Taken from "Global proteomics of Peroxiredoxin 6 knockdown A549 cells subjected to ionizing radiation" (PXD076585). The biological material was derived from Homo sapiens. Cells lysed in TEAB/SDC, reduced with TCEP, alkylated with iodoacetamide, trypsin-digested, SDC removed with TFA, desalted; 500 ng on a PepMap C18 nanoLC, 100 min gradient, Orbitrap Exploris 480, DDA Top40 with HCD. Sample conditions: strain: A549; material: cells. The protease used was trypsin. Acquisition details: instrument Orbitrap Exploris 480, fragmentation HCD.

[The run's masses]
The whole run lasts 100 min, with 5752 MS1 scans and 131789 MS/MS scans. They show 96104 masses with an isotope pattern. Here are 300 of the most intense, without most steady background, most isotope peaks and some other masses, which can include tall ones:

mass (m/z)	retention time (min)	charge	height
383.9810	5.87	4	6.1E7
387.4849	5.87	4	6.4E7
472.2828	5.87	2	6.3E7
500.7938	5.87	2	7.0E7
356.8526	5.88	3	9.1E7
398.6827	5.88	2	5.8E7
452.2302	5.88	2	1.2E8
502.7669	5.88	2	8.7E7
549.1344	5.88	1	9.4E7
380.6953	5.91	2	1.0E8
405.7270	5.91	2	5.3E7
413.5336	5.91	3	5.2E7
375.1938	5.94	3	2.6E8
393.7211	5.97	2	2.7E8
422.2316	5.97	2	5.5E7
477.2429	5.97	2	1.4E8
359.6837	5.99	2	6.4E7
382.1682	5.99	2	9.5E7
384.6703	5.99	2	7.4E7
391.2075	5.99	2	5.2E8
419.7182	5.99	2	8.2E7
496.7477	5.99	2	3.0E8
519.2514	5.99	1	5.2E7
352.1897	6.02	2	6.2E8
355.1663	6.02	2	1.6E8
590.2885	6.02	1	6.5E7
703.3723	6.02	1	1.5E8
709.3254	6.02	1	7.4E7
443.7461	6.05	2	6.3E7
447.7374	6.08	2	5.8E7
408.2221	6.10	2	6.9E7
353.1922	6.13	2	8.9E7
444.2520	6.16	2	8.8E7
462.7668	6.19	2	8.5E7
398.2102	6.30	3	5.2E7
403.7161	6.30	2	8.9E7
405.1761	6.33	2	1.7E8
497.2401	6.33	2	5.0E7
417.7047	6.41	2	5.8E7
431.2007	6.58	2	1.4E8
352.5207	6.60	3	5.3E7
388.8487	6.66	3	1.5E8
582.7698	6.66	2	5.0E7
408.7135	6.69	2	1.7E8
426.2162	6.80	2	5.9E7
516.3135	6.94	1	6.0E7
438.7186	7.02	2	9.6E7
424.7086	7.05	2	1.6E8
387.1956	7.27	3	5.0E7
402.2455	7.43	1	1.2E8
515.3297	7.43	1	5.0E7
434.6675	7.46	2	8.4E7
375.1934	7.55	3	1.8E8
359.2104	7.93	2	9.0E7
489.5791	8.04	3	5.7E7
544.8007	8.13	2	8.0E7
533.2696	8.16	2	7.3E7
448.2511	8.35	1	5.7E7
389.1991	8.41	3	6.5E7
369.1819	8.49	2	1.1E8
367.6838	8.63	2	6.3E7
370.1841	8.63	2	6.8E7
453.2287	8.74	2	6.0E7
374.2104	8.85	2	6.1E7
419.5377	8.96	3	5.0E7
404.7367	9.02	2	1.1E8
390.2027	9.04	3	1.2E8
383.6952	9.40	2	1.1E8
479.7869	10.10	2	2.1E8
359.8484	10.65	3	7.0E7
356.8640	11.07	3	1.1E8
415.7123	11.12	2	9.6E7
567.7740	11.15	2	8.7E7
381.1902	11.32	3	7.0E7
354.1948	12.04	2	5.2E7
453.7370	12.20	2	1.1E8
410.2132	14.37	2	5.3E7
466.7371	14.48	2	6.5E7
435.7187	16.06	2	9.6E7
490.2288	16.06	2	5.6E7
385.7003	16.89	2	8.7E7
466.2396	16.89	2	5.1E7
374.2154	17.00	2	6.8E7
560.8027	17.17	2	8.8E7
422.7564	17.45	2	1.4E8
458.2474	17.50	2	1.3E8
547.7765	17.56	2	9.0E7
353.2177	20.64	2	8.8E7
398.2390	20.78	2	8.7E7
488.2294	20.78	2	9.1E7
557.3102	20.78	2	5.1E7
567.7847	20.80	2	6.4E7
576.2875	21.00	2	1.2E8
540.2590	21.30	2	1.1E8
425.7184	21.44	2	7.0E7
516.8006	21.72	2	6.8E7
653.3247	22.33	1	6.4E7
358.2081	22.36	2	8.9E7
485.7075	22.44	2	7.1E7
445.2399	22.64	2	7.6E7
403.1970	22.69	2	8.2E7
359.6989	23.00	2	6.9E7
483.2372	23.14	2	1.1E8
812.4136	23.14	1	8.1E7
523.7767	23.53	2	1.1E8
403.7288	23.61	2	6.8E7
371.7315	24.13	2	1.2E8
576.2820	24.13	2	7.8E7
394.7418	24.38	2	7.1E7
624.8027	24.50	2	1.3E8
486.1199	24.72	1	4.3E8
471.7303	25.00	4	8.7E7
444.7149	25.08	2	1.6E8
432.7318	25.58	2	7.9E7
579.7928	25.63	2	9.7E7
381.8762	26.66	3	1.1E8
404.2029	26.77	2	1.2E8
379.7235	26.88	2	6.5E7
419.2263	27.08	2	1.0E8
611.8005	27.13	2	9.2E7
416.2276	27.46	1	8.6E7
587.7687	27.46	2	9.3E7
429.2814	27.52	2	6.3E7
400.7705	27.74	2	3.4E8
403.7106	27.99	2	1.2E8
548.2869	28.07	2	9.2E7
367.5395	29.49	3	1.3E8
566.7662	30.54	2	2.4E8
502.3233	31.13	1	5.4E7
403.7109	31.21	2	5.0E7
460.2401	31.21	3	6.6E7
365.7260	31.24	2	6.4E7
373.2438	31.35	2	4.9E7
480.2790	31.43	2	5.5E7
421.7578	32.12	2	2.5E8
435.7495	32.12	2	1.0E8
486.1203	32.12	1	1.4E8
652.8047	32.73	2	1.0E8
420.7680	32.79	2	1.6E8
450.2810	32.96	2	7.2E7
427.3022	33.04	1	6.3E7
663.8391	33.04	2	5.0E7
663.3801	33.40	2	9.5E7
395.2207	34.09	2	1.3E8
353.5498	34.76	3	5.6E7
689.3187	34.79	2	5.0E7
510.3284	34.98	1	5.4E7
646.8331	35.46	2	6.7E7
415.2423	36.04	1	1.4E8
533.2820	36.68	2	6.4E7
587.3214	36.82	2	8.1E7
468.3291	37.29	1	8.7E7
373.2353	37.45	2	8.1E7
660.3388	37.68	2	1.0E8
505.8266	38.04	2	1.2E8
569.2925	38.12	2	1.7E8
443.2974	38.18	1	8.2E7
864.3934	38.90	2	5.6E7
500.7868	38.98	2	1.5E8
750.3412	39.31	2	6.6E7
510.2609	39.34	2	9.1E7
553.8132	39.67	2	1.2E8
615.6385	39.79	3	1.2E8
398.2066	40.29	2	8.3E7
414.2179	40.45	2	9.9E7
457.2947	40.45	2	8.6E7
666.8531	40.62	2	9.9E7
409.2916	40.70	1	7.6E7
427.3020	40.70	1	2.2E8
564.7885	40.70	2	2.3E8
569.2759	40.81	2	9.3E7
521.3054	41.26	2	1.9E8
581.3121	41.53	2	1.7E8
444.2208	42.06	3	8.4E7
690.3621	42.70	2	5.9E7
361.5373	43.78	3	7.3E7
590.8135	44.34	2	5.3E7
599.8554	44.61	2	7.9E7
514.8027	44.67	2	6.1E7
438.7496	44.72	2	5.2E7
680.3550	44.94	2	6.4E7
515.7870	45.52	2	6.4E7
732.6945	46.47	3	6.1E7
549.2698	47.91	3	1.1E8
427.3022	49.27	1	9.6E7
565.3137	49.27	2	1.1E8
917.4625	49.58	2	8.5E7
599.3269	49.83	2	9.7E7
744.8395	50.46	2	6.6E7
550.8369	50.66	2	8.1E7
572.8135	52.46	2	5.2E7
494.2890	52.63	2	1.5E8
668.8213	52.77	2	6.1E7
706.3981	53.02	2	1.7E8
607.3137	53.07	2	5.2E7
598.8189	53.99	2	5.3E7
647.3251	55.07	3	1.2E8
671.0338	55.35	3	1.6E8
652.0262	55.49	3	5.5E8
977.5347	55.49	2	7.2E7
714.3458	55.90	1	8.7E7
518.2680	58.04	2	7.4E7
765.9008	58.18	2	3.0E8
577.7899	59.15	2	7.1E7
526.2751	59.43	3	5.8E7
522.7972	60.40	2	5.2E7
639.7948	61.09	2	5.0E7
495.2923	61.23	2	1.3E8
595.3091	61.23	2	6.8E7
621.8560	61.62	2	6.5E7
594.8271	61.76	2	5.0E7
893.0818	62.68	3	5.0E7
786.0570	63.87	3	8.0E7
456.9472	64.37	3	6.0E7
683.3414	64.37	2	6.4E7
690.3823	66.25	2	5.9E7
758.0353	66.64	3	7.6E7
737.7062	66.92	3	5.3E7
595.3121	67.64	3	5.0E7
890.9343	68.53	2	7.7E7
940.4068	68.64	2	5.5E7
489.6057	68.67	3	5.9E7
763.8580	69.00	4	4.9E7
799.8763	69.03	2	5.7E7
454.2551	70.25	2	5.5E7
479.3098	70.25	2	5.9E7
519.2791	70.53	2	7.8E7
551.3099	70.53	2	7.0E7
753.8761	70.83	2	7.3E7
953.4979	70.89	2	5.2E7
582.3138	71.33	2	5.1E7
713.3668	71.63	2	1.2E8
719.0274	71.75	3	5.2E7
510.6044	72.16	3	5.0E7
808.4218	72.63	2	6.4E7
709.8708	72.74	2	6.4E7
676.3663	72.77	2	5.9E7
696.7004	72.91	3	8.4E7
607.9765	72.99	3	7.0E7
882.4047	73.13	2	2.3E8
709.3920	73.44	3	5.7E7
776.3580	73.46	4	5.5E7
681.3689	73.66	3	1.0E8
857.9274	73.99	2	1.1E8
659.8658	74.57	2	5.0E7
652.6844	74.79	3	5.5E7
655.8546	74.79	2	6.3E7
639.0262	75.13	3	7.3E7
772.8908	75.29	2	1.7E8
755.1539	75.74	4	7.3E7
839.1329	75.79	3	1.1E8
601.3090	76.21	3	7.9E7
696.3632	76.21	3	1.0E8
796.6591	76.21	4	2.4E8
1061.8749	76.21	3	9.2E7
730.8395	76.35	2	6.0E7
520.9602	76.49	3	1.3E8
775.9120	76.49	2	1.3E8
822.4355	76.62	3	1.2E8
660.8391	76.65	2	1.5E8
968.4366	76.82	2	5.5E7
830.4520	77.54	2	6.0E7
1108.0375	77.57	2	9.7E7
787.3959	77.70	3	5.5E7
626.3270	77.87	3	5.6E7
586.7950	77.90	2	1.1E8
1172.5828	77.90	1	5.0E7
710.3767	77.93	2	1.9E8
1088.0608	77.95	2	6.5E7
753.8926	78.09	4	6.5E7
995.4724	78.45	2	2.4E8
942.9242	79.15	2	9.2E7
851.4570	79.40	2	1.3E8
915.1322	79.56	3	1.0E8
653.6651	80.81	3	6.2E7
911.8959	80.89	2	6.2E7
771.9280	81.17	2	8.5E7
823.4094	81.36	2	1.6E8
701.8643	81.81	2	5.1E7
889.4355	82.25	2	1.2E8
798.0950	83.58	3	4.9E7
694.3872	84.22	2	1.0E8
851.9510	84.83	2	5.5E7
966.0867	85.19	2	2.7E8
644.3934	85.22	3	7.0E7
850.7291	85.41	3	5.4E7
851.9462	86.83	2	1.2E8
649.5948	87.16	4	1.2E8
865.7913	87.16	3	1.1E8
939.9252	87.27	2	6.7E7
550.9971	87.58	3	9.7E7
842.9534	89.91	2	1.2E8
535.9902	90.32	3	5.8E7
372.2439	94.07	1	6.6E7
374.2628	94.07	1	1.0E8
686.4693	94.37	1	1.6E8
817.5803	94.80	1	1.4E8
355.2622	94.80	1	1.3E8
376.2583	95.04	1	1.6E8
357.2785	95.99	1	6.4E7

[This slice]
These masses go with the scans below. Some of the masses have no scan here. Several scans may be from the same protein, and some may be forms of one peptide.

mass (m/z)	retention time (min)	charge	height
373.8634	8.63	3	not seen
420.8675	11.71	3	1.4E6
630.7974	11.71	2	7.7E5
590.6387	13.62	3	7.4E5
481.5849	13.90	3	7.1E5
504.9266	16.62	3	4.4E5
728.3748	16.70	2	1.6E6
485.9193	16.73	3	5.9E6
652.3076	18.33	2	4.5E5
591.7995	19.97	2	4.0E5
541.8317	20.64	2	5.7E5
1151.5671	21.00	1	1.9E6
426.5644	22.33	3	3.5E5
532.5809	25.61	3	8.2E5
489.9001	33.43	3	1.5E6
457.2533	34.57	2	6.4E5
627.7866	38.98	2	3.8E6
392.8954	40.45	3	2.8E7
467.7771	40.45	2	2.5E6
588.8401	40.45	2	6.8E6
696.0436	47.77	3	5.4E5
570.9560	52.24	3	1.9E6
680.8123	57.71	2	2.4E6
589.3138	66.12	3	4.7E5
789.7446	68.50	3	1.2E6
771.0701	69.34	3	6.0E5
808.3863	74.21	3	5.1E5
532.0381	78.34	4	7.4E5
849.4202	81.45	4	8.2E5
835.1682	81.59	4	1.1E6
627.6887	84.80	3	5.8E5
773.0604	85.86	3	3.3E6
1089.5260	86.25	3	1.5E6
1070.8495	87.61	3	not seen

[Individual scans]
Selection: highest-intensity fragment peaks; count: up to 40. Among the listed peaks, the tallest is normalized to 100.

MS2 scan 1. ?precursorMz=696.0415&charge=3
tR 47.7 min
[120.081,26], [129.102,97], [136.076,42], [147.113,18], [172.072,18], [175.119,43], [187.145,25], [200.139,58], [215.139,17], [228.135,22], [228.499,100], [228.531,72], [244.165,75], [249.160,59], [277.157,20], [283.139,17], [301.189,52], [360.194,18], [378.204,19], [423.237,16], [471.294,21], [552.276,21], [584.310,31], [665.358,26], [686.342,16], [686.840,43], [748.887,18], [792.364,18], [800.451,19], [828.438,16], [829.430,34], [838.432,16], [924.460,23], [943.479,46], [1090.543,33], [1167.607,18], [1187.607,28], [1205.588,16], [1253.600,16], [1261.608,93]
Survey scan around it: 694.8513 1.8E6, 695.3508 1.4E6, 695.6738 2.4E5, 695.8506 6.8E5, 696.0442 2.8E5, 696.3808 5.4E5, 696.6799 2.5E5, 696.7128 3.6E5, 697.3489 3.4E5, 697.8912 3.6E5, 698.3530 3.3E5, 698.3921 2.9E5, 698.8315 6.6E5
Candidate sequences:
* LYTLVLTDPDAPSRK[+57.0215]DPK (0.20)
* LYTLVLTDPDAPSRKD[+57.0215]PK (0.10)
* LYTLVLTDPD[+57.0215]APSRKDPK (0.10)
* another sequence or form (0.60)
The fragments leave the site open.
Source protein: Phosphatidylethanolamine-binding protein 1 (PEBP1, P30086), if the peptide is right
Fragment ions (top candidate): 129.102 y1-H2O, 136.076 Imm-Y, 147.113 y1, 244.165 y2, 249.160 a2, 277.157 b2, 360.194 b3-H2O, 378.204 b3, 584.310 y10^2, 748.887 y13^2, 1167.607 y10

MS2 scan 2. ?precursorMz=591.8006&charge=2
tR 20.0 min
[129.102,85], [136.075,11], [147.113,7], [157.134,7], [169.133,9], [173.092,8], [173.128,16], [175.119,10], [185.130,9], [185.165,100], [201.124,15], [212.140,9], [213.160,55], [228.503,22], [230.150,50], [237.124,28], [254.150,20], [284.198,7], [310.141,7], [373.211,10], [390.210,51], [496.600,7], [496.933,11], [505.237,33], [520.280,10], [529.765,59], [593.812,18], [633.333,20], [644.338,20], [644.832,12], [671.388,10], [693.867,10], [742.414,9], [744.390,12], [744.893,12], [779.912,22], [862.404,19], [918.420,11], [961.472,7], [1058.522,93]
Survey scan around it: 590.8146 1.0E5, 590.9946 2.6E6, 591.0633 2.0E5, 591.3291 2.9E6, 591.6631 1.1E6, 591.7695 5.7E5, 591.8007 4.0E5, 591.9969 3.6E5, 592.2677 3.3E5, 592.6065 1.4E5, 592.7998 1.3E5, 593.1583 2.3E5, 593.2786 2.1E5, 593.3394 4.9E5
Candidate sequences:
* [-17.0265]-QTPMASSPRPK (0.90)
Source protein: Heterochromatin protein 1-binding protein 3 (HP1BP3, Q5SSJ5)
Fragment ions: 129.102 y1-H2O, 147.113 y1, 310.141 b3, 671.388 y6, 742.414 y7

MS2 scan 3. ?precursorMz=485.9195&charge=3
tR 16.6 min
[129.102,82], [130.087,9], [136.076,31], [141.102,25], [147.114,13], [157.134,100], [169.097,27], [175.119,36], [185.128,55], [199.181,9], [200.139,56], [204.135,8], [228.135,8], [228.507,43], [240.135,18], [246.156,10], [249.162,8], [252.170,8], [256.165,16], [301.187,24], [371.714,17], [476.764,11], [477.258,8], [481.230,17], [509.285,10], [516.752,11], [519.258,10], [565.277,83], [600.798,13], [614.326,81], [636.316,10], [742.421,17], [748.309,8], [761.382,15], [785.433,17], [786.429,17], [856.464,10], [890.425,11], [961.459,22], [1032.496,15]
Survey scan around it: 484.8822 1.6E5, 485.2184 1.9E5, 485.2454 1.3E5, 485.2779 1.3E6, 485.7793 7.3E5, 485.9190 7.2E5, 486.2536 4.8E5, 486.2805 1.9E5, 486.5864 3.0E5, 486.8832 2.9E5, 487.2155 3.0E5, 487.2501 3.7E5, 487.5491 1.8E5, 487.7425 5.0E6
Candidate sequences:
* ALAAPAAEEKEEAR (0.99)
Source protein: Large neutral amino acids transporter small subunit 1 (SLC7A5, Q01650)
Fragment ions: 141.102 internal AP-CO, 157.134 a2, 169.097 internal AP, 175.119 y1, 185.128 b2, 240.135 internal AAP, 246.156 y2, 256.165 b3, 476.764 b10^2, 481.230 y8^2, 516.752 y9^2, 565.277 y10^2, 600.798 y11^2, 614.326 y5-H2O, 636.316 y12^2, 761.382 y6, 890.425 y7, 961.459 y8, 1032.496 y9

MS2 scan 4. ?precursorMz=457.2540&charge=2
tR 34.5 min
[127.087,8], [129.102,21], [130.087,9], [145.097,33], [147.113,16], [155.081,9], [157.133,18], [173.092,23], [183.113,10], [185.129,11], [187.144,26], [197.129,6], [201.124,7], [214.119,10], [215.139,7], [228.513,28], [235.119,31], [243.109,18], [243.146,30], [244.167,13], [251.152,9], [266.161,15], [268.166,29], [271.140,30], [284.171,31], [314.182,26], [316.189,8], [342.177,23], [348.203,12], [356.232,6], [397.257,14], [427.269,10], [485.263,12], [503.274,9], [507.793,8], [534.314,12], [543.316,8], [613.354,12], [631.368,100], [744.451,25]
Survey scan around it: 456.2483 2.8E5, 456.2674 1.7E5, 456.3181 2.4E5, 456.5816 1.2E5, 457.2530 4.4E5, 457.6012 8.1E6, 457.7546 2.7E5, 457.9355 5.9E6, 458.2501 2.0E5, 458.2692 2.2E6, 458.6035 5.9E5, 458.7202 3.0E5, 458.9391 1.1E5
Candidate sequences:
* QGPRASAAR (0.35)
* another sequence or form (0.65)
Source protein: Cardiac-enriched FHL2-interacting protein (CEFIP, Q711Q0), if the peptide is right
Fragment ions: 316.189 y6^2, 613.354 y6-H2O, 631.368 y6

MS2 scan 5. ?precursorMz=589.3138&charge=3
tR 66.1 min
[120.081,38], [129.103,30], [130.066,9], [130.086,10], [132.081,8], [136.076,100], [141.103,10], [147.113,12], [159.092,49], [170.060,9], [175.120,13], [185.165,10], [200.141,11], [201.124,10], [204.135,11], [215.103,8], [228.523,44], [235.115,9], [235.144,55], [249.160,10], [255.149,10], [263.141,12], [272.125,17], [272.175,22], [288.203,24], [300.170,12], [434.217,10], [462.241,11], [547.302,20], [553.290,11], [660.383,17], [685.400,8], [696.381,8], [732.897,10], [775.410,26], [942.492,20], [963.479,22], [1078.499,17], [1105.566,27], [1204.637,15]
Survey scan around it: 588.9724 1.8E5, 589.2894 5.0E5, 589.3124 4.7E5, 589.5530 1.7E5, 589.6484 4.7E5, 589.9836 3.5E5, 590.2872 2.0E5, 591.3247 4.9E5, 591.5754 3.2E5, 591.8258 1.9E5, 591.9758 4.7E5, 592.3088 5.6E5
Candidate sequences:
* YVWLVYEQD[+57.0215]RPLK (0.70)
* another sequence or form (0.30)
Source protein: Phosphatidylethanolamine-binding protein 1 (PEBP1, P30086), if the peptide is right
Fragment ions: 129.103 y1-H2O, 130.086 y1-NH3, 136.076 Imm-Y, 147.113 y1, 159.092 Imm-W, 235.144 a2, 263.141 b2, 272.175 internal WL-CO, 300.170 internal WL, 553.290 y8^2, 685.400 y5, 1105.566 y8, 1204.637 y9

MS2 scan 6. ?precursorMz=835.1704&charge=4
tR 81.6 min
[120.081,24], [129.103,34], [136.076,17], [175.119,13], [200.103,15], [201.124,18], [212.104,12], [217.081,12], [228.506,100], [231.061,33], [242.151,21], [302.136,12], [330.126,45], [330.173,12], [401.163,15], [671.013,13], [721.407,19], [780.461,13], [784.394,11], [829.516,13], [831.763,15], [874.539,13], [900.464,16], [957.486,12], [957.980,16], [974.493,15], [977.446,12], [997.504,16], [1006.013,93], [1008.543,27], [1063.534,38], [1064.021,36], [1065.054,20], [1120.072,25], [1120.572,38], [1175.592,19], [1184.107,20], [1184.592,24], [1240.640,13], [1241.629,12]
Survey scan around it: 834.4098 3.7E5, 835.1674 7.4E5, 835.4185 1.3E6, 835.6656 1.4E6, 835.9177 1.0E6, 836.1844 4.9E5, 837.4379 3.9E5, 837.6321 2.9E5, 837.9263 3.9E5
Candidate sequences:
* DDVAQTDLLQIDPNFGSKEDFDSLLQSAKK (0.90)
Source protein: Amino acid transporter heavy chain SLC3A2 (SLC3A2, P08195)
Fragment ions: 120.081 Imm-F, 129.103 y1-H2O, 200.103 internal AQ, 201.124 internal SL, 212.104 internal PN, 217.081 internal TD, 231.061 b2, 242.151 internal LQ, 302.136 a3, 330.126 b3, 401.163 b4, 671.013 y18^3, 874.539 y8, 900.464 y16^2, 957.486 y17^2, 957.980 y17^2 M+1, 997.504 y18-NH3^2, 1006.013 y18^2, 1063.534 y19^2, 1120.072 y20^2, 1120.572 y20^2 M+1, 1175.592 y21-NH3^2, 1184.107 y21^2, 1240.640 y22^2

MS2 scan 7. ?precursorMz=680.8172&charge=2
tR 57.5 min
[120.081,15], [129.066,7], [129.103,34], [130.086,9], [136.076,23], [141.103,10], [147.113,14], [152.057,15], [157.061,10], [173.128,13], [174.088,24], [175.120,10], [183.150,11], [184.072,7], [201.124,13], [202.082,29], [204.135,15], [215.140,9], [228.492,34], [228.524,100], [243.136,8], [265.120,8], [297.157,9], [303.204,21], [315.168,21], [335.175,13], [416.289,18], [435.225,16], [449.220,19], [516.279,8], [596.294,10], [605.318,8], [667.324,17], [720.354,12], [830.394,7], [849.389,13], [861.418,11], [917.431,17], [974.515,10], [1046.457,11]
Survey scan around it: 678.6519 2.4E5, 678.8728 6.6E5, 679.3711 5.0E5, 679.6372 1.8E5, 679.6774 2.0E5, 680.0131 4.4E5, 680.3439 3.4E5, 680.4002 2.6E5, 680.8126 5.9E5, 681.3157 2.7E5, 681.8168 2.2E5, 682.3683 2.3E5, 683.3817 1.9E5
Candidate sequences:
* NSLESYAFNM[+57.0215]K (0.75)
* another sequence or form (0.25)
Source protein: Heat shock cognate 71 kDa protein (HSPA8, P11142), if the peptide is right
Fragment ions: 120.081 Imm-F, 129.103 y1-H2O, 130.086 y1-NH3, 136.076 Imm-Y, 147.113 y1, 174.088 a2, 184.072 b2-H2O, 202.082 b2, 297.157 b3-H2O, 315.168 b3, 335.175 y2, 449.220 y3, 596.294 y4, 667.324 y5, 830.394 y6, 917.431 y7, 1046.457 y8

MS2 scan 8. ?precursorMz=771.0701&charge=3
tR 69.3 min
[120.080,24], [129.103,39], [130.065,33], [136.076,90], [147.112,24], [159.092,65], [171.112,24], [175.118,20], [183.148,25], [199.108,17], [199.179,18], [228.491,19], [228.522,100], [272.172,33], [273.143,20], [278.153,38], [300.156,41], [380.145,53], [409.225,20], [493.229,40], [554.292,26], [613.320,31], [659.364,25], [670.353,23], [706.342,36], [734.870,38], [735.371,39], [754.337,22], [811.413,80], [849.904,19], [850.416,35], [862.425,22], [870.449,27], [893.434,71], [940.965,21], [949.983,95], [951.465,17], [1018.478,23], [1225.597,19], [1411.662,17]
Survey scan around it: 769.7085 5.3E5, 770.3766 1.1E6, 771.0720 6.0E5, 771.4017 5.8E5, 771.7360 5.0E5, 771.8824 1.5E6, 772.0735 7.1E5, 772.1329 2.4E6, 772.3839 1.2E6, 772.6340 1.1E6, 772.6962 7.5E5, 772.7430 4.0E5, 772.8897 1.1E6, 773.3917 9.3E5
Candidate sequences:
* ADLLLSTQ[+0.9840]PGREEGSPLELER (0.35)
* another sequence or form (0.65)
Source protein: Amino acid transporter heavy chain SLC3A2 (SLC3A2, P08195), if the peptide is right
Fragment ions: 175.118 y1, 300.156 b3, 659.364 y5, 734.870 b14^2, 735.371 b14^2 M+1, 849.904 y15^2, 893.434 y16^2, 940.965 y17-H2O^2, 949.983 y17^2

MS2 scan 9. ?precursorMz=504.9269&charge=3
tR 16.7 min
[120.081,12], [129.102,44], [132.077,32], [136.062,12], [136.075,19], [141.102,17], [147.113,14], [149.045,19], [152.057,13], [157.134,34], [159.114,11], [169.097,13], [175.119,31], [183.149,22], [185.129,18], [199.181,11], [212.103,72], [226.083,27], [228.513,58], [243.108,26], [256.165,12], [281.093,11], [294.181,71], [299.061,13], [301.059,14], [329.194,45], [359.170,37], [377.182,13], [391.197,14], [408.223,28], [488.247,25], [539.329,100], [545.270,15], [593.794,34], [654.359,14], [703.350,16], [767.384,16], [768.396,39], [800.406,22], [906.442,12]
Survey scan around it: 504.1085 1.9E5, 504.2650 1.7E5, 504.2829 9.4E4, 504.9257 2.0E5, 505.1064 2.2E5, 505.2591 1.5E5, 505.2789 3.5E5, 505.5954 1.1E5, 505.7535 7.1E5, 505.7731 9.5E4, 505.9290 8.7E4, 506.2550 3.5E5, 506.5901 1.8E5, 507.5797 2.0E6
Candidate sequences:
* ALAAPAAEEK[+57.0215]EEAR (0.15)
* ALAAPAAEE[+57.0215]KEEAR (0.05)
* ALAAPAAEEKE[+57.0215]EAR (0.05)
* ALAAPAAEEKEE[+57.0215]AR (0.05)
* another sequence or form (0.70)
The fragments leave the site open.
Source protein: Large neutral amino acids transporter small subunit 1 (SLC7A5, Q01650), if the peptide is right
Fragment ions (top candidate): 157.134 a2, 175.119 y1, 185.129 b2, 256.165 b3, 545.270 y9^2, 593.794 y10^2, 800.406 y6-H2O

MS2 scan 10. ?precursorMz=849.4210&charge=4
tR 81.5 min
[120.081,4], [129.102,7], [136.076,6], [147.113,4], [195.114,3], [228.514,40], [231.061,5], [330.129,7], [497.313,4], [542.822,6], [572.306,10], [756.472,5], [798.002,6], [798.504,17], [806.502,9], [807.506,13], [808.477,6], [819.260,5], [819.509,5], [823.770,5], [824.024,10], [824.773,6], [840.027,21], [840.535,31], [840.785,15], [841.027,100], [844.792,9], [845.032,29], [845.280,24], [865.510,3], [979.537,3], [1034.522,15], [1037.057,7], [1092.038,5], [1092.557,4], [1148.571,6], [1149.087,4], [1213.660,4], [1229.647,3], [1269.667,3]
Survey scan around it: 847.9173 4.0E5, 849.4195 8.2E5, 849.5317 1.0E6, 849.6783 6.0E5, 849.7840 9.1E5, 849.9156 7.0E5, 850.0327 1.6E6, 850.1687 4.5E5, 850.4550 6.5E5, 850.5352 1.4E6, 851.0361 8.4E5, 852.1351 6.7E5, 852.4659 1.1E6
Candidate sequences:
* DDVAQTDLLQIDPNFGSKEDFDSLLQSAK[+57.0215]K (0.10)
* DDVAQTDLLQIDPNFGSK[+57.0215]EDFDSLLQSAKK (0.10)
* DDVAQTDLLQIDPNFGSKEDFD[+57.0215]SLLQSAKK (0.05)
* another sequence or form (0.75)
The fragments leave the site open.
Source protein: Amino acid transporter heavy chain SLC3A2 (SLC3A2, P08195), if the peptide is right
Fragment ions (top candidate): 120.081 Imm-F, 129.102 y1-H2O, 147.113 y1, 231.061 b2, 330.129 b3, 1034.522 y18^2, 1092.038 y19^2, 1148.571 y20^2

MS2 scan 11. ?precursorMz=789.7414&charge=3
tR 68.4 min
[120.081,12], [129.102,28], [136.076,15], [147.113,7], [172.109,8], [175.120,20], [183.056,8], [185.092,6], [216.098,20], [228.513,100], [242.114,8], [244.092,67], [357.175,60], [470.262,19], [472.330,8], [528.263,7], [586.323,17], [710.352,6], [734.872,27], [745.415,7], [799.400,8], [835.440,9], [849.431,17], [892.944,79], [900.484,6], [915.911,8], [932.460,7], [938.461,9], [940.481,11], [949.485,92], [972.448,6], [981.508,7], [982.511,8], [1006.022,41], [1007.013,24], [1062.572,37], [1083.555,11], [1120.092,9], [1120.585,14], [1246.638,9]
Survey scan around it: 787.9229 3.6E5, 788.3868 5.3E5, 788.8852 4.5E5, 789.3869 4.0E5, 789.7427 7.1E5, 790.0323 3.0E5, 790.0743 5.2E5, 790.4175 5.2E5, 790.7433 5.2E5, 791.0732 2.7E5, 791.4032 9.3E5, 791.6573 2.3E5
Candidate sequences:
* AD[+57.0215]LLLSTQPGREEGSPLELER (0.25)
* [+57.0215]-ADLLLSTQPGREEGSPLELER (0.15)
* another sequence or form (0.60)
The fragments leave the site open.
Source protein: Amino acid transporter heavy chain SLC3A2 (SLC3A2, P08195), if the peptide is right
Fragment ions (top candidate): 175.120 y1, 185.092 internal SP, 216.098 a2, 242.114 internal GSP, 244.092 b2, 357.175 b3, 470.262 b4, 734.872 y13^2, 849.431 y15^2, 892.944 y16^2, 900.484 y8, 940.481 y17-H2O^2, 949.485 y17^2, 1006.022 y18^2, 1062.572 y19^2

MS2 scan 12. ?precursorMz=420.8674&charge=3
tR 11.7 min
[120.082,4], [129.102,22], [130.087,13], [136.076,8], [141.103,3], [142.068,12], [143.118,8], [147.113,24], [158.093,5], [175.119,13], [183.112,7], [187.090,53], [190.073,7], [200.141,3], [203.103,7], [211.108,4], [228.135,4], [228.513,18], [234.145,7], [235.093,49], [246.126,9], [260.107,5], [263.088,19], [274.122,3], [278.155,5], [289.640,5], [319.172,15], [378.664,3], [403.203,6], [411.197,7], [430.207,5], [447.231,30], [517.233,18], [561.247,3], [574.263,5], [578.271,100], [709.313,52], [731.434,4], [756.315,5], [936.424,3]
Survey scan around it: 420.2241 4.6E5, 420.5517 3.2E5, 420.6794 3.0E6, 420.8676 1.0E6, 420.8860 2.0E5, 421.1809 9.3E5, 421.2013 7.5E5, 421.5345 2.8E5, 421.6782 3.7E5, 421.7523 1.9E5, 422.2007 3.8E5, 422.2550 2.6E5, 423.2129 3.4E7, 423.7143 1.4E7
Candidate sequences:
* INPDEREEMK (0.99)
Source protein: Glutamate--cysteine ligase regulatory subunit (GCLM, P48507)
Fragment ions: 129.102 y1-H2O, 130.087 y1-NH3, 147.113 y1, 200.141 a2, 211.108 b2-NH3, 228.135 b2, 260.107 y4-NH3^2, 278.155 y2, 411.197 y6^2, 517.233 y8^2, 574.263 y9^2, 936.424 y7
Probably co-isolated: MMMQSGR [z=2] - 175.119 y1, 263.088 b2, 319.172 y3, 447.231 y4, 578.271 y5, 709.313 y6

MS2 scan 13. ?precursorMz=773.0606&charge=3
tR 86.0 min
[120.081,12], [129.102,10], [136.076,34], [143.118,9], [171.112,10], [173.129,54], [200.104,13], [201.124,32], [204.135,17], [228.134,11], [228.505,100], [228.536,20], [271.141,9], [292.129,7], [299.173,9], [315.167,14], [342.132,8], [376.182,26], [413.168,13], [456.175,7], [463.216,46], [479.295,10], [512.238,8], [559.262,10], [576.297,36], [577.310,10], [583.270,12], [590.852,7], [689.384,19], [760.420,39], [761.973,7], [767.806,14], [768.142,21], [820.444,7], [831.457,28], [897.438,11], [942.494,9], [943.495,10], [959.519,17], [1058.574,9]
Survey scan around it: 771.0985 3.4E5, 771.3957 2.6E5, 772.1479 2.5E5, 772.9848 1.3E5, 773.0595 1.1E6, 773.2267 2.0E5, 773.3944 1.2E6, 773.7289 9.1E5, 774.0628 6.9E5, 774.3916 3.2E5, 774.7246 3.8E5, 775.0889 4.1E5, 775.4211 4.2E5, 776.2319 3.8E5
Candidate sequences:
* SINPDEAVAYGAAVQAAILSGDK[+57.0215] (0.40)
* SINPDEAVAYGAAVQAAILSGD[+57.0215]K (0.35)
* another sequence or form (0.25)
The fragments leave the site open.
Source protein: Heat shock cognate 71 kDa protein (HSPA8, P11142), if the peptide is right
Fragment ions (top candidate): 136.076 Imm-Y, 143.118 internal AV-CO, 171.112 internal AV, 173.129 a2, 200.104 internal QA, 201.124 b2, 204.135 y1, 228.134 internal IN, 271.141 internal QAA, 292.129 internal AYG, 299.173 internal AVQ, 315.167 b3, 342.132 internal PDE, 376.182 y3, 413.168 internal PDEA, 456.175 internal NPDE, 463.216 y4, 512.238 internal PDEAV, 576.297 y5, 583.270 internal PDEAVA, 689.384 y6, 760.420 y7, 831.457 y8, 897.438 b9, 942.494 y9-NH3, 943.495 y9-NH3 M+1, 959.519 y9, 1058.574 y10

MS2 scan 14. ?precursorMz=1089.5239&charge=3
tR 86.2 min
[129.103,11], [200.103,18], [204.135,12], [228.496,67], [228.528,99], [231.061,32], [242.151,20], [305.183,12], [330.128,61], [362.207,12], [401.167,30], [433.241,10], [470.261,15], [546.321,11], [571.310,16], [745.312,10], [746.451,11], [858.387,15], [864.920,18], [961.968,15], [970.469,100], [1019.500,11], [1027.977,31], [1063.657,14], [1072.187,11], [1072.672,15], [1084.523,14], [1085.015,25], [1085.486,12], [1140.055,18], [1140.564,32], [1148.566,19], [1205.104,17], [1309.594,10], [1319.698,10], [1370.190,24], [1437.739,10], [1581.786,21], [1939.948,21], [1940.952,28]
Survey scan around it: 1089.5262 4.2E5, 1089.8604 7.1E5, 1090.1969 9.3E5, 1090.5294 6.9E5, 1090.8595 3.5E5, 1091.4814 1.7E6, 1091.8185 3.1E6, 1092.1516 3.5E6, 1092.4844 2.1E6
Candidate sequences:
* DDVAQTDLLQIDPNFGSK[+57.0215]EDFDSLLQSAK (0.30)
* DDVAQTDLLQIDPNFGSKEDFD[+57.0215]SLLQSAK (0.15)
* DDVAQTDLLQIDPNFGSKED[+57.0215]FDSLLQSAK (0.15)
* DDVAQTDLLQIDPNFGSKE[+57.0215]DFDSLLQSAK (0.10)
* another sequence or form (0.30)
The fragments leave the site open.
Source protein: Amino acid transporter heavy chain SLC3A2 (SLC3A2, P08195), if the peptide is right
Fragment ions (top candidate): 129.103 y1-H2O, 200.103 internal AQ, 231.061 b2, 242.151 internal LQ, 305.183 y3, 330.128 b3, 401.167 b4, 433.241 y4, 470.261 internal DLLQ, 546.321 y5, 745.312 b7, 746.451 y7, 858.387 b8, 864.920 y15^2, 961.968 y17-NH3^2, 970.469 y17^2, 1027.977 y18^2, 1084.523 y19^2, 1140.055 y20-NH3^2, 1140.564 y20-NH3^2 M+1, 1148.566 y20^2, 1205.104 y21^2, 1437.739 y12, 1581.786 y14, 1939.948 y17, 1940.952 y17 M+1

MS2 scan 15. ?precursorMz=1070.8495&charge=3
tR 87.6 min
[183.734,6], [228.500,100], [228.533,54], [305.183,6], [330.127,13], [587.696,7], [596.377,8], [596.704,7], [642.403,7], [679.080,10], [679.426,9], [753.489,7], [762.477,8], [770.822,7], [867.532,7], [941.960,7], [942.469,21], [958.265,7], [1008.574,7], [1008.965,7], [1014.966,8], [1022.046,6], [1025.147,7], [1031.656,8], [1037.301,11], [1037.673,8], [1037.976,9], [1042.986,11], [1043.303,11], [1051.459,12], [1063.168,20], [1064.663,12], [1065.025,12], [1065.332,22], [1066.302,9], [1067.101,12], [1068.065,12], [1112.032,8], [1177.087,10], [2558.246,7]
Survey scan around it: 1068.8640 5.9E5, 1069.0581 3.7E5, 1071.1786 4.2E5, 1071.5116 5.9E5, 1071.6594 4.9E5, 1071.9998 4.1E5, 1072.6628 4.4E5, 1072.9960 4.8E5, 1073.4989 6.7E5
Candidate sequences:
* DDVAQTDLLQIDPN[+0.9840]FGSKEDFDSLLQSAK (0.25)
* DDVAQTDLLQIDPNFGSKEDFDSLLQ[+0.9840]SAK (0.10)
* DDVAQTDLLQ[+0.9840]IDPNFGSKEDFDSLLQSAK (0.10)
* another sequence or form (0.55)
The fragments leave the site open.
Source protein: Amino acid transporter heavy chain SLC3A2 (SLC3A2, P08195), if the peptide is right
Fragment ions (top candidate): 305.183 y3, 330.127 b3, 942.469 y17^2, 1112.032 y20-NH3^2, 1177.087 y21^2

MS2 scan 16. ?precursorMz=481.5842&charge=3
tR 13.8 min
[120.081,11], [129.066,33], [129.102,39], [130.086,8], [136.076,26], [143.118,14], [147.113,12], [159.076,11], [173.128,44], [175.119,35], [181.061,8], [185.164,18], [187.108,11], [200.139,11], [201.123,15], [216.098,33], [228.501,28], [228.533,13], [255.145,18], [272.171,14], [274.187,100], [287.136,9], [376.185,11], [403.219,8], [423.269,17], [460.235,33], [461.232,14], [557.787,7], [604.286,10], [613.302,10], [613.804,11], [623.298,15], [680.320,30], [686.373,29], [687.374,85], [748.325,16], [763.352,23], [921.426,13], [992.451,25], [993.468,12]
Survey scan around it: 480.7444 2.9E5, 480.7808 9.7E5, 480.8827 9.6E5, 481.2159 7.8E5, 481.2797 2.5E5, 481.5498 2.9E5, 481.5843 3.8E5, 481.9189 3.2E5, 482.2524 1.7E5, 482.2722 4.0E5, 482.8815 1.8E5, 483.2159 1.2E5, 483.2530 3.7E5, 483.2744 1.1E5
Candidate sequences:
* QIVIQNENTMPR (0.75)
* TLRAVC[+57.0215]GQPGMPR (0.05)
* another sequence or form (0.20)
The evidence is split between these peptides.
Source protein: Fizzy-related protein homolog (FZR1, Q9UM11), if the peptide is right
Fragment ions (top candidate): 175.119 y1, 255.145 y2-NH3, 272.171 y2, 403.219 y3

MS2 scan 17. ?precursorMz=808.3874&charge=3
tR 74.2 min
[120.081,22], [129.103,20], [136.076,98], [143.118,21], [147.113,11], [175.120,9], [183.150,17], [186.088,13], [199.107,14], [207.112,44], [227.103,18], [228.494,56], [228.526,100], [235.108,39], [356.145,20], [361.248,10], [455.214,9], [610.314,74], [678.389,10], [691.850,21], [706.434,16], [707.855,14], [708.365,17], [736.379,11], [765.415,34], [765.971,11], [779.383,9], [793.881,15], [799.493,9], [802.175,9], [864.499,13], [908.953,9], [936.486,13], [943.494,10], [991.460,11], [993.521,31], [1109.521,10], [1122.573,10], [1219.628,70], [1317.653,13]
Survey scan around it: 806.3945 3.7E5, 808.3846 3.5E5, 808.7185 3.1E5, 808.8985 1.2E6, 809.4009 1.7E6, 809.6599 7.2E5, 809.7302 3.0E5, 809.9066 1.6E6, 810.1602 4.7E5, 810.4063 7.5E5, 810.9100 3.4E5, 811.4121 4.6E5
Candidate sequences:
* GSEGLYMVN[+0.9840]GPPHFTESTVFPR (0.75)
* another sequence or form (0.25)
Source protein: Eukaryotic translation initiation factor 2A (EIF2A, Q9BY44), if the peptide is right
Fragment ions: 120.081 Imm-F, 136.076 Imm-Y, 175.120 y1, 707.855 y12^2, 736.379 y13^2, 793.881 y14^2, 908.953 y16^2, 936.486 y8, 1317.653 y11

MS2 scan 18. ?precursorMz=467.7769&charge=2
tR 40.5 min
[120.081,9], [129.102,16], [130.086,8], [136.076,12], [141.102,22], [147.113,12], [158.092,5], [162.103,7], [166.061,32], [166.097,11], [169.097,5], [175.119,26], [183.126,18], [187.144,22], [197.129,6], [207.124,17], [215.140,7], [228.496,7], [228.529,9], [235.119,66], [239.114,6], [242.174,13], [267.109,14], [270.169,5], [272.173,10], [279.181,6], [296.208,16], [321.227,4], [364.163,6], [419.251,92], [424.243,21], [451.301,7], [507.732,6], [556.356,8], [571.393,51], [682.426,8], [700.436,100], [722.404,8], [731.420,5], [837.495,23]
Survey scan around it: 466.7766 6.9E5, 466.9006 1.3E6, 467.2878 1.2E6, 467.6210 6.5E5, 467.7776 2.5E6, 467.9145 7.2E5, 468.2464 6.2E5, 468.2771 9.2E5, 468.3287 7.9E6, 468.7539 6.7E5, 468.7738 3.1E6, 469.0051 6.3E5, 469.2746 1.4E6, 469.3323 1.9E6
Candidate sequences:
* PHEGLLLR (0.95)
Source protein: Amino acid transporter heavy chain SLC3A2 (SLC3A2, P08195)
Fragment ions: 158.092 y1-NH3, 175.119 y1, 207.124 a2, 235.119 b2, 239.114 internal HE-CO, 267.109 internal HE, 364.163 b3, 419.251 y7^2, 571.393 y5, 682.426 y6-H2O, 700.436 y6, 837.495 y7

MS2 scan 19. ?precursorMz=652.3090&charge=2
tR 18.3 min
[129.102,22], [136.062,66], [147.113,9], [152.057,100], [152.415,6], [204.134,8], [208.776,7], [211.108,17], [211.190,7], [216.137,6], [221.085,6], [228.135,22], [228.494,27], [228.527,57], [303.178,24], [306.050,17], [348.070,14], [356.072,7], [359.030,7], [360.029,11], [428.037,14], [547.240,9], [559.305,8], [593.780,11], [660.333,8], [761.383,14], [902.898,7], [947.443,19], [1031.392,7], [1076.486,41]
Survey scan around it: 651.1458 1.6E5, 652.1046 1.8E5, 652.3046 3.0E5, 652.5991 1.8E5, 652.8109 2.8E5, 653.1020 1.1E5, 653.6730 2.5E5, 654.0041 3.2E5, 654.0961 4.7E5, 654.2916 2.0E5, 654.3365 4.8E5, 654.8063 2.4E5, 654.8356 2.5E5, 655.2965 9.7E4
Candidate sequences:
* VQEGETIEDGAR (0.99)
Source protein: Oxidized purine nucleoside triphosphate hydrolase (NUDT1, P36639)
Fragment ions: 211.108 b2-NH3, 228.135 b2, 303.178 y3, 547.240 y5, 660.333 y6, 761.383 y7, 947.443 y9, 1076.486 y10

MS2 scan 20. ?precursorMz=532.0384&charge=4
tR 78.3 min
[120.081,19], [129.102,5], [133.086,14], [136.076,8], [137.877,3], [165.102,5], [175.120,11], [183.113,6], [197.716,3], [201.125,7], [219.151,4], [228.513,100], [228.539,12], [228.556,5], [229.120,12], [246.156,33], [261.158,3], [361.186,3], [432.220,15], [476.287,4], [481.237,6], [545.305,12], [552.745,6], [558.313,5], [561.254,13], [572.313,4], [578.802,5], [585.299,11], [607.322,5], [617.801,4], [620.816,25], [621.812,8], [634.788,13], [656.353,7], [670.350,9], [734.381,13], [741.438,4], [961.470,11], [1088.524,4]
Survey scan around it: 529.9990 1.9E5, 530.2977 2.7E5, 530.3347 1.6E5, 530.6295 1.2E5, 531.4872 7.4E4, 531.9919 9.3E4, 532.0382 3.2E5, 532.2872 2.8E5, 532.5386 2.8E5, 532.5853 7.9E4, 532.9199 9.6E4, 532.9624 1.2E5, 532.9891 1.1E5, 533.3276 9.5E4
Candidate sequences:
* LFNVDRHVGMAVAGLLADAR (0.99)
Source protein: Proteasome subunit alpha type-3 (PSMA3, P25788)
Fragment ions: 120.081 Imm-F, 175.120 y1, 246.156 y2, 261.158 b2, 361.186 y3, 432.220 y4, 545.305 y5, 585.299 b10^2, 620.816 b11^2, 670.350 b12^2, 734.381 b14^2

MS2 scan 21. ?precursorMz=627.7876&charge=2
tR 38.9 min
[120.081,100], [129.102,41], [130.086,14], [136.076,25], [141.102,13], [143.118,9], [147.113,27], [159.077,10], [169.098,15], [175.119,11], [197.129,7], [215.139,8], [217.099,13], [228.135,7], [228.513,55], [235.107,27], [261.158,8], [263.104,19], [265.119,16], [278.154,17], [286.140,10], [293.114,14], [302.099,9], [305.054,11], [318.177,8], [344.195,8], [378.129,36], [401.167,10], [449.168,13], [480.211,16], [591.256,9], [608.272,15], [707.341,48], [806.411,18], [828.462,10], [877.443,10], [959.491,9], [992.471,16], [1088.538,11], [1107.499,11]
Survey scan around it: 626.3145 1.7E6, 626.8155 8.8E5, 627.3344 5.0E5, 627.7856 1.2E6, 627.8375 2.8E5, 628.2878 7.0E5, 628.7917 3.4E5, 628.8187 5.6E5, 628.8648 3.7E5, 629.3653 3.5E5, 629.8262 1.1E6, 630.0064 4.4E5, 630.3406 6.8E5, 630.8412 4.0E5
Candidate sequences:
* FDDAVVQSDMK (0.99)
Source protein: Heat shock cognate 71 kDa protein (HSPA8, P11142)
Fragment ions: 120.081 Imm-F, 129.102 y1-H2O, 130.086 y1-NH3, 147.113 y1, 228.135 internal VQ, 235.107 a2, 263.104 b2, 278.154 y2, 286.140 internal DAV, 302.099 internal DDA, 378.129 b3, 401.167 internal DDAV, 449.168 b4, 480.211 y4, 608.272 y5, 707.341 y6, 806.411 y7, 877.443 y8, 992.471 y9, 1107.499 y10

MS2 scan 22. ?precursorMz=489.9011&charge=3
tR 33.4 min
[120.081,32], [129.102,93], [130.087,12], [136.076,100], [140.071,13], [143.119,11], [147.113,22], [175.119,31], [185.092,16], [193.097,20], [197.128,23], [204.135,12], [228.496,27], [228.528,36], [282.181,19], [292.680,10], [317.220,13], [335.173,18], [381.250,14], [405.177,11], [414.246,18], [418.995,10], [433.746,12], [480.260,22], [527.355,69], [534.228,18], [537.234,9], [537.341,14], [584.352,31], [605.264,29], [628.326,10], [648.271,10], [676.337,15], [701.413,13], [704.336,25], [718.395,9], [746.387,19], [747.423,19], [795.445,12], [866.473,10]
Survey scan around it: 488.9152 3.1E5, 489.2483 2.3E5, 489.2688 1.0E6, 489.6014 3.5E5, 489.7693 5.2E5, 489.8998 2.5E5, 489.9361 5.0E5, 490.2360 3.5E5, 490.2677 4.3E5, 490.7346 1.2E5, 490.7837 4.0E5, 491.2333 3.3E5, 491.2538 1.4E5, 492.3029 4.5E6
Candidate sequences:
* RFDDAVVQSDM[+57.0215]K (0.75)
* another sequence or form (0.25)
Source protein: Heat shock cognate 71 kDa protein (HSPA8, P11142), if the peptide is right
Fragment ions: 120.081 Imm-F, 129.102 y1-H2O, 130.087 y1-NH3, 147.113 y1, 335.173 y2, 534.228 b4, 537.234 y4, 605.264 b5, 648.271 y5-NH3, 676.337 a6, 704.336 b6

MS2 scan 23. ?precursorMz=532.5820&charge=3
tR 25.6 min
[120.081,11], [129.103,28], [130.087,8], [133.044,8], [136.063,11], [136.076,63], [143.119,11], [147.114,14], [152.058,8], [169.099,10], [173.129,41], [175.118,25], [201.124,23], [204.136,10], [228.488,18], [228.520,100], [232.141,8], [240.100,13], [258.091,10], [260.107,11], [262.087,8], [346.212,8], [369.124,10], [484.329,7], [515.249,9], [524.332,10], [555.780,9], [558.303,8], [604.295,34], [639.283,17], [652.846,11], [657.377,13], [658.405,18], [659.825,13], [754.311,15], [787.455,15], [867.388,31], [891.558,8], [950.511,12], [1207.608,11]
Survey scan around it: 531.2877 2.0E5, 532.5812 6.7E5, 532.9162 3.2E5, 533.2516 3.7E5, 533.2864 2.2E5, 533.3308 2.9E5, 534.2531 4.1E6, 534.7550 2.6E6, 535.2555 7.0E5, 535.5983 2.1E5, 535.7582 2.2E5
Candidate sequences:
* VC[+57.0215]EPC[+57.0215]YEQLNRK (0.99)
Source protein: Hepatocyte growth factor-regulated tyrosine kinase substrate (HGS, O14964)
Fragment ions: 129.103 y1-H2O, 130.087 y1-NH3, 133.044 Imm-C(cam), 136.076 Imm-Y, 147.114 y1, 260.107 b2, 555.780 y8^2, 604.295 y9^2, 658.405 y5, 659.825 y10-H2O^2, 787.455 y6, 950.511 y7, 1207.608 y9

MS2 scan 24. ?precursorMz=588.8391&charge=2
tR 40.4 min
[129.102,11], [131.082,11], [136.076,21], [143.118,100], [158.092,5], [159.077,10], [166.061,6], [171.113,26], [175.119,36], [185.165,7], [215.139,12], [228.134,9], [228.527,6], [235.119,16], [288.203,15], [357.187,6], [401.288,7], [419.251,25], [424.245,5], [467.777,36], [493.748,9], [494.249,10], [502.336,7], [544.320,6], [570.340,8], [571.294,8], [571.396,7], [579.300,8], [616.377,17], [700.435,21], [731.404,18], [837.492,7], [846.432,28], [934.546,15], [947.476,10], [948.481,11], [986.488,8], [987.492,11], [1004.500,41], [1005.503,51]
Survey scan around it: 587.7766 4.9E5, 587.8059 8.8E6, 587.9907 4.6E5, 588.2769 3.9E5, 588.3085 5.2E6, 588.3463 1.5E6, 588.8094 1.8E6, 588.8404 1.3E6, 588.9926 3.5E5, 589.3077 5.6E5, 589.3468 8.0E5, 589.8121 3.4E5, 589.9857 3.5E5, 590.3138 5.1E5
Against scan 18, the neutral mass is about 242.12 Da heavier. The two peak together, so the shorter may have broken off the longer in the ion source. Shared peaks include that scan's y1, y5, y6, y7 and y7^2.
Candidate sequences:
* LEPHEGLLLR (0.99)
Source protein: Amino acid transporter heavy chain SLC3A2 (SLC3A2, P08195)
Fragment ions: 158.092 y1-NH3, 175.119 y1, 215.139 a2, 288.203 y2, 401.288 y3, 419.251 y7^2, 467.777 y8^2, 571.396 y5, 700.435 y6, 837.492 y7, 934.546 y8
Probably co-isolated: GLGTDDNTLIR [z=2] - 171.113 b2, 228.134 b3, 502.336 y4, 616.377 y5, 731.404 y6, 846.432 y7, 947.476 y8, 1004.500 y9

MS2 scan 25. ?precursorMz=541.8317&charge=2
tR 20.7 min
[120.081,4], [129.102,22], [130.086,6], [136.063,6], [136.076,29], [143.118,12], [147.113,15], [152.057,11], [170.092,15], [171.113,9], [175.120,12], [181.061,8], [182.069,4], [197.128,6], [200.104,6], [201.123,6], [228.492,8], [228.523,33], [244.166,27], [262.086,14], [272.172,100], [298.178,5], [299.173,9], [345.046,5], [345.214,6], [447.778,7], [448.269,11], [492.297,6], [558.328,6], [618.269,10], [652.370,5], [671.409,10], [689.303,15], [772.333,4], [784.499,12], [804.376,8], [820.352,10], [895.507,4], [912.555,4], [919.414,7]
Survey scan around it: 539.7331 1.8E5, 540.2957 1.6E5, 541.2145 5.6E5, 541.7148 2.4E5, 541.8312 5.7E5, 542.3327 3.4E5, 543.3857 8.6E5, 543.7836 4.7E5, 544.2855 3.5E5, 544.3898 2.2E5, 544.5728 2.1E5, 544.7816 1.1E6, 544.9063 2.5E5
Candidate sequences:
* VAQILK[+57.0215]EPK (0.55)
* VAQILKE[+57.0215]PK (0.20)
* another sequence or form (0.25)
The fragments leave the site open.
Source protein: ATP synthase peripheral stalk subunit OSCP, mitochondrial (ATP5PO, P48047), if the peptide is right
Fragment ions (top candidate): 129.102 y1-H2O, 130.086 y1-NH3, 143.118 a2, 147.113 y1, 171.113 b2, 244.166 y2, 299.173 b3, 447.778 y7-H2O^2, 448.269 y7-NH3^2, 492.297 y8^2, 558.328 y4, 671.409 y5, 784.499 y6, 912.555 y7

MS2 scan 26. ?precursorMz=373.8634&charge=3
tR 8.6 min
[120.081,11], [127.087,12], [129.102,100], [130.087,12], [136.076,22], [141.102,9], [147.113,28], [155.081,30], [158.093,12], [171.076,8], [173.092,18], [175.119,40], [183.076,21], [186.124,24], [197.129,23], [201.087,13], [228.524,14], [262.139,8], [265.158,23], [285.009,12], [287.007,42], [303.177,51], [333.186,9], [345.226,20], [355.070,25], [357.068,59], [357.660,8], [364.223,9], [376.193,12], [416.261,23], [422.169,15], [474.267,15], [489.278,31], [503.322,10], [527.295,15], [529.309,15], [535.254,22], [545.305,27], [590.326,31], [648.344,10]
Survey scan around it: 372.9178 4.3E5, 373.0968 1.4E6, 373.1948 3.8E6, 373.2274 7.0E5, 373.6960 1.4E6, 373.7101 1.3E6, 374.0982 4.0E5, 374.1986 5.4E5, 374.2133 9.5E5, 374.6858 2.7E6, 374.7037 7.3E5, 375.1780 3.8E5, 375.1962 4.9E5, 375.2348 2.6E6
Candidate sequences:
* KESQGSGTAVR (0.80)
* another sequence or form (0.20)
Source protein: A-kinase anchor protein SPHKAP (SPHKAP, Q2M3C7), if the peptide is right
Fragment ions: 158.093 y1-NH3, 173.092 b3^2, 175.119 y1, 345.226 y3, 590.326 y6

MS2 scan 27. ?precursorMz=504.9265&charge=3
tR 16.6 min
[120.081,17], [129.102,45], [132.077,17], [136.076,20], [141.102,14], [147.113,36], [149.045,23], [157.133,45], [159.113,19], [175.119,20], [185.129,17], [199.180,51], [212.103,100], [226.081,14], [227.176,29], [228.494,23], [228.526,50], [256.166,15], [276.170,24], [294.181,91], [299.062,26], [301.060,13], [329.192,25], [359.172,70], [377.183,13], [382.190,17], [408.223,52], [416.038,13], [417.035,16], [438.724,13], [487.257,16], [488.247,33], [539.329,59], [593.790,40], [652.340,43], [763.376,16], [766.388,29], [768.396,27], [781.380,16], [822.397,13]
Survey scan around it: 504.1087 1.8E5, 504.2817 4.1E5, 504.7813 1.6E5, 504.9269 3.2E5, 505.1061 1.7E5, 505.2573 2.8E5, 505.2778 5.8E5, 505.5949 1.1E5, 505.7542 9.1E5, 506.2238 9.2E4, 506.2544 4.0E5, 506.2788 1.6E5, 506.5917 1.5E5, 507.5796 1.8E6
Candidate sequences:
* ALAAPAAEEK[+57.0215]EEAR (0.15)
* ALAAPAAEE[+57.0215]KEEAR (0.05)
* ALAAPAAEEKE[+57.0215]EAR (0.05)
* ALAAPAAEEKEE[+57.0215]AR (0.05)
* another sequence or form (0.70)
The fragments leave the site open.
Source protein: Large neutral amino acids transporter small subunit 1 (SLC7A5, Q01650), if the peptide is right
Fragment ions (top candidate): 157.133 a2, 175.119 y1, 185.129 b2, 256.166 b3, 593.790 y10^2

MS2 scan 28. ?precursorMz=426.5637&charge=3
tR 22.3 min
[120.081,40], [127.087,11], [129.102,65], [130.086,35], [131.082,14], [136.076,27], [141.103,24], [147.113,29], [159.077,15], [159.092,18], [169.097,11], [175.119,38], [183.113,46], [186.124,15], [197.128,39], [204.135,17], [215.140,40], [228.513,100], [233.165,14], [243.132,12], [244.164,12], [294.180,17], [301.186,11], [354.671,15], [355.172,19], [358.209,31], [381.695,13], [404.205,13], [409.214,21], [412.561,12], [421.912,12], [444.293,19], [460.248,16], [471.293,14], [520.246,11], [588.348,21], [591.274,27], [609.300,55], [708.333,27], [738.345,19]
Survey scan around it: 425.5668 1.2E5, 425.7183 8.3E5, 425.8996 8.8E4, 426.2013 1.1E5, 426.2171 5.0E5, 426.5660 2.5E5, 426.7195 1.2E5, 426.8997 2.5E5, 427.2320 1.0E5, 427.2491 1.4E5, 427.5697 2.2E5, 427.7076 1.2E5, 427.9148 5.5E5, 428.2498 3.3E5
Candidate sequences:
* RTTMATRTSPR (0.60)
* MSLKGTTVTPDK (0.10)
* another sequence or form (0.30)
The evidence is split between these peptides.
Source protein: Centromere protein F (CENPF, P49454), if the peptide is right
Fragment ions (top candidate): 175.119 y1, 460.248 y4

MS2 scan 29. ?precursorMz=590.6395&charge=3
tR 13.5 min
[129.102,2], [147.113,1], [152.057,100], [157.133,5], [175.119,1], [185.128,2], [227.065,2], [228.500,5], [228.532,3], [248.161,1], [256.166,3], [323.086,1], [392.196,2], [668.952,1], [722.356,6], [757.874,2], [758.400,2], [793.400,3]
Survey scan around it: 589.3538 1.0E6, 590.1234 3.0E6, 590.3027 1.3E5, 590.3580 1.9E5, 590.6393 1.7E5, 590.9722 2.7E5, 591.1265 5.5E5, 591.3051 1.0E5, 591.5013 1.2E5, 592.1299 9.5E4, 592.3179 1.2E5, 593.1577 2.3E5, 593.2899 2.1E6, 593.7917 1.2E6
Candidate sequences:
* ALAAPAAEEK[+57.0215]EEAREK (0.15)
* ALAAPAAEEKEEARE[+57.0215]K (0.05)
* ALAAPAAEEKE[+57.0215]EAREK (0.05)
* ALAAPAAEEKEE[+57.0215]AREK (0.05)
* another sequence or form (0.70)
The fragments leave the site open.
Source protein: Large neutral amino acids transporter small subunit 1 (SLC7A5, Q01650), if the peptide is right
Fragment ions (top candidate): 129.102 y1-H2O, 147.113 y1, 157.133 a2, 185.128 b2, 256.166 b3, 722.356 y12^2, 757.874 y13^2, 793.400 y14^2

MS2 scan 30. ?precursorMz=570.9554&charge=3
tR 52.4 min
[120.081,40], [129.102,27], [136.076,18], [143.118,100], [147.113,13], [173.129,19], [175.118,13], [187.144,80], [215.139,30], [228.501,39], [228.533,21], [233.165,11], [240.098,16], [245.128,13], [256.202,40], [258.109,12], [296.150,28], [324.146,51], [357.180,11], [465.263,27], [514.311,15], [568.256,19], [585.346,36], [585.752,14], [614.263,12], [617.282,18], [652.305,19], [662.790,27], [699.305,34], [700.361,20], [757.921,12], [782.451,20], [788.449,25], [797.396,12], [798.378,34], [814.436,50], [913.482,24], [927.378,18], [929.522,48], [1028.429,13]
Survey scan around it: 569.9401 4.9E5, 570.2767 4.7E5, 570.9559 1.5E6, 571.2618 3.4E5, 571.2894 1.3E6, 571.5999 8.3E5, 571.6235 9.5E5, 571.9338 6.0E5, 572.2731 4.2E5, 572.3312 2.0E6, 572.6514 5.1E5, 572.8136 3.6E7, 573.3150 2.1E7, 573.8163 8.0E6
Candidate sequences: not identified

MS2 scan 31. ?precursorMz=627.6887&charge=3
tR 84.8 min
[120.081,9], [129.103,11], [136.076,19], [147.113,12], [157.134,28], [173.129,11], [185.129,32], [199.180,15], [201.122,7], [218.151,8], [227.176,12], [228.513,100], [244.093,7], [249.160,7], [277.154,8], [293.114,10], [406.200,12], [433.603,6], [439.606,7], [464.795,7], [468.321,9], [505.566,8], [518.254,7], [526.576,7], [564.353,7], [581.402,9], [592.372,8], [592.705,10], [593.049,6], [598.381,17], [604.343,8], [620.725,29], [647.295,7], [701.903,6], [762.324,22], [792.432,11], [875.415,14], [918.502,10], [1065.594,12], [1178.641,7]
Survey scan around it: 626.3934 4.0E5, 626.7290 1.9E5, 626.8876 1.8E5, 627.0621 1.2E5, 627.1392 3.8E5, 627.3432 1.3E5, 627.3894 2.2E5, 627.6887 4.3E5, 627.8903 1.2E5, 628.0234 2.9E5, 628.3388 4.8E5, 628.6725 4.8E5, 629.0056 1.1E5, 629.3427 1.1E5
Candidate sequences:
* IAIYELLFK[+57.0215]EGVMVAK (0.45)
* IAIYELLFKE[+57.0215]GVMVAK (0.20)
* IAIYELLFKEGVM[+57.0215]VAK (0.10)
* another sequence or form (0.25)
The fragments leave the site open.
Source protein: Small ribosomal subunit protein eS10 (RPS10, P46783), if the peptide is right
Fragment ions (top candidate): 120.081 Imm-F, 129.103 y1-H2O, 136.076 Imm-Y, 147.113 y1, 157.134 a2, 185.129 b2, 201.122 y2-NH3, 218.151 y2, 406.200 internal IYE, 604.343 y6, 701.903 y12-H2O^2, 792.432 y13^2, 918.502 y8, 1065.594 y9, 1178.641 y10

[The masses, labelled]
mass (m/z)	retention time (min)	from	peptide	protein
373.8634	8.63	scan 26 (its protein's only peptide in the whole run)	KESQGSGTAVR (uncertain)	SPHKAP, if the peptide is right (rests on one peptide)
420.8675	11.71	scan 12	INPDEREEMK	GCLM
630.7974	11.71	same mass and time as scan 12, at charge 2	INPDEREEMK	GCLM
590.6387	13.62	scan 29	ALAAPAAEEK[+57.0215]EEAREK (only a guess)	SLC7A5, if the peptide is right
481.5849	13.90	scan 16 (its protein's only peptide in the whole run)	QIVIQNENTMPR (uncertain)	FZR1, if the peptide is right (rests on one peptide)
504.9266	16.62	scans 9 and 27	ALAAPAAEEK[+57.0215]EEAR (only a guess)	SLC7A5, if the peptide is right
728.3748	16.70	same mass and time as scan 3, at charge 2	ALAAPAAEEKEEAR	SLC7A5
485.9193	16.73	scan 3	ALAAPAAEEKEEAR	SLC7A5
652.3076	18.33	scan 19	VQEGETIEDGAR	NUDT1
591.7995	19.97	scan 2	[-17.0265]-QTPMASSPRPK	HP1BP3
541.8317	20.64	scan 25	VAQILK[+57.0215]EPK (uncertain)	ATP5PO, if the peptide is right
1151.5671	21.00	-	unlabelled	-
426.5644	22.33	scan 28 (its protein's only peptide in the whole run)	RTTMATRTSPR (uncertain)	CENPF, if the peptide is right (rests on one peptide)
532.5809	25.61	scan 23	VC[+57.0215]EPC[+57.0215]YEQLNRK	HGS
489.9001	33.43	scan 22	RFDDAVVQSDM[+57.0215]K (uncertain)	HSPA8, if the peptide is right
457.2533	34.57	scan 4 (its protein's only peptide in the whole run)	QGPRASAAR (only a guess)	CEFIP, if the peptide is right (rests on one peptide)
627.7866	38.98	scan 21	FDDAVVQSDMK	HSPA8
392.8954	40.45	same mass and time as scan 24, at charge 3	LEPHEGLLLR	SLC3A2
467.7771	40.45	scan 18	PHEGLLLR	SLC3A2
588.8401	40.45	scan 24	LEPHEGLLLR	SLC3A2
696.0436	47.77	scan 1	LYTLVLTDPDAPSRK[+57.0215]DPK (only a guess)	PEBP1, if the peptide is right
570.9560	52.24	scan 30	unlabelled	-
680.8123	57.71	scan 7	NSLESYAFNM[+57.0215]K (uncertain)	HSPA8, if the peptide is right
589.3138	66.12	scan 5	YVWLVYEQD[+57.0215]RPLK (uncertain)	PEBP1, if the peptide is right
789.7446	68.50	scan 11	AD[+57.0215]LLLSTQPGREEGSPLELER (only a guess)	SLC3A2, if the peptide is right
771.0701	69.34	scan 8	ADLLLSTQ[+0.9840]PGREEGSPLELER (only a guess)	SLC3A2, if the peptide is right
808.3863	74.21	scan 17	GSEGLYMVN[+0.9840]GPPHFTESTVFPR (uncertain)	EIF2A, if the peptide is right
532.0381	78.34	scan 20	LFNVDRHVGMAVAGLLADAR	PSMA3
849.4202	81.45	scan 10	DDVAQTDLLQIDPNFGSKEDFDSLLQSAK[+57.0215]K (only a guess)	SLC3A2, if the peptide is right
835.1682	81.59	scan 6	DDVAQTDLLQIDPNFGSKEDFDSLLQSAKK	SLC3A2
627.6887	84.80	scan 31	IAIYELLFK[+57.0215]EGVMVAK (only a guess)	RPS10, if the peptide is right
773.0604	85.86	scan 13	SINPDEAVAYGAAVQAAILSGDK[+57.0215] (only a guess)	HSPA8, if the peptide is right
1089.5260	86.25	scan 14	DDVAQTDLLQIDPNFGSK[+57.0215]EDFDSLLQSAK (only a guess)	SLC3A2, if the peptide is right
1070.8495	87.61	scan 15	DDVAQTDLLQIDPN[+0.9840]FGSKEDFDSLLQSAK (only a guess)	SLC3A2, if the peptide is right

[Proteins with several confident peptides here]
- Scans 6, 18 and 24: 3 peptides of Amino acid transporter heavy chain SLC3A2 (SLC3A2, P08195). These scans cover residues 270-299 and 616-625 of its 630 residues. Scans 8, 10, 11, 14 and 15 may belong here too.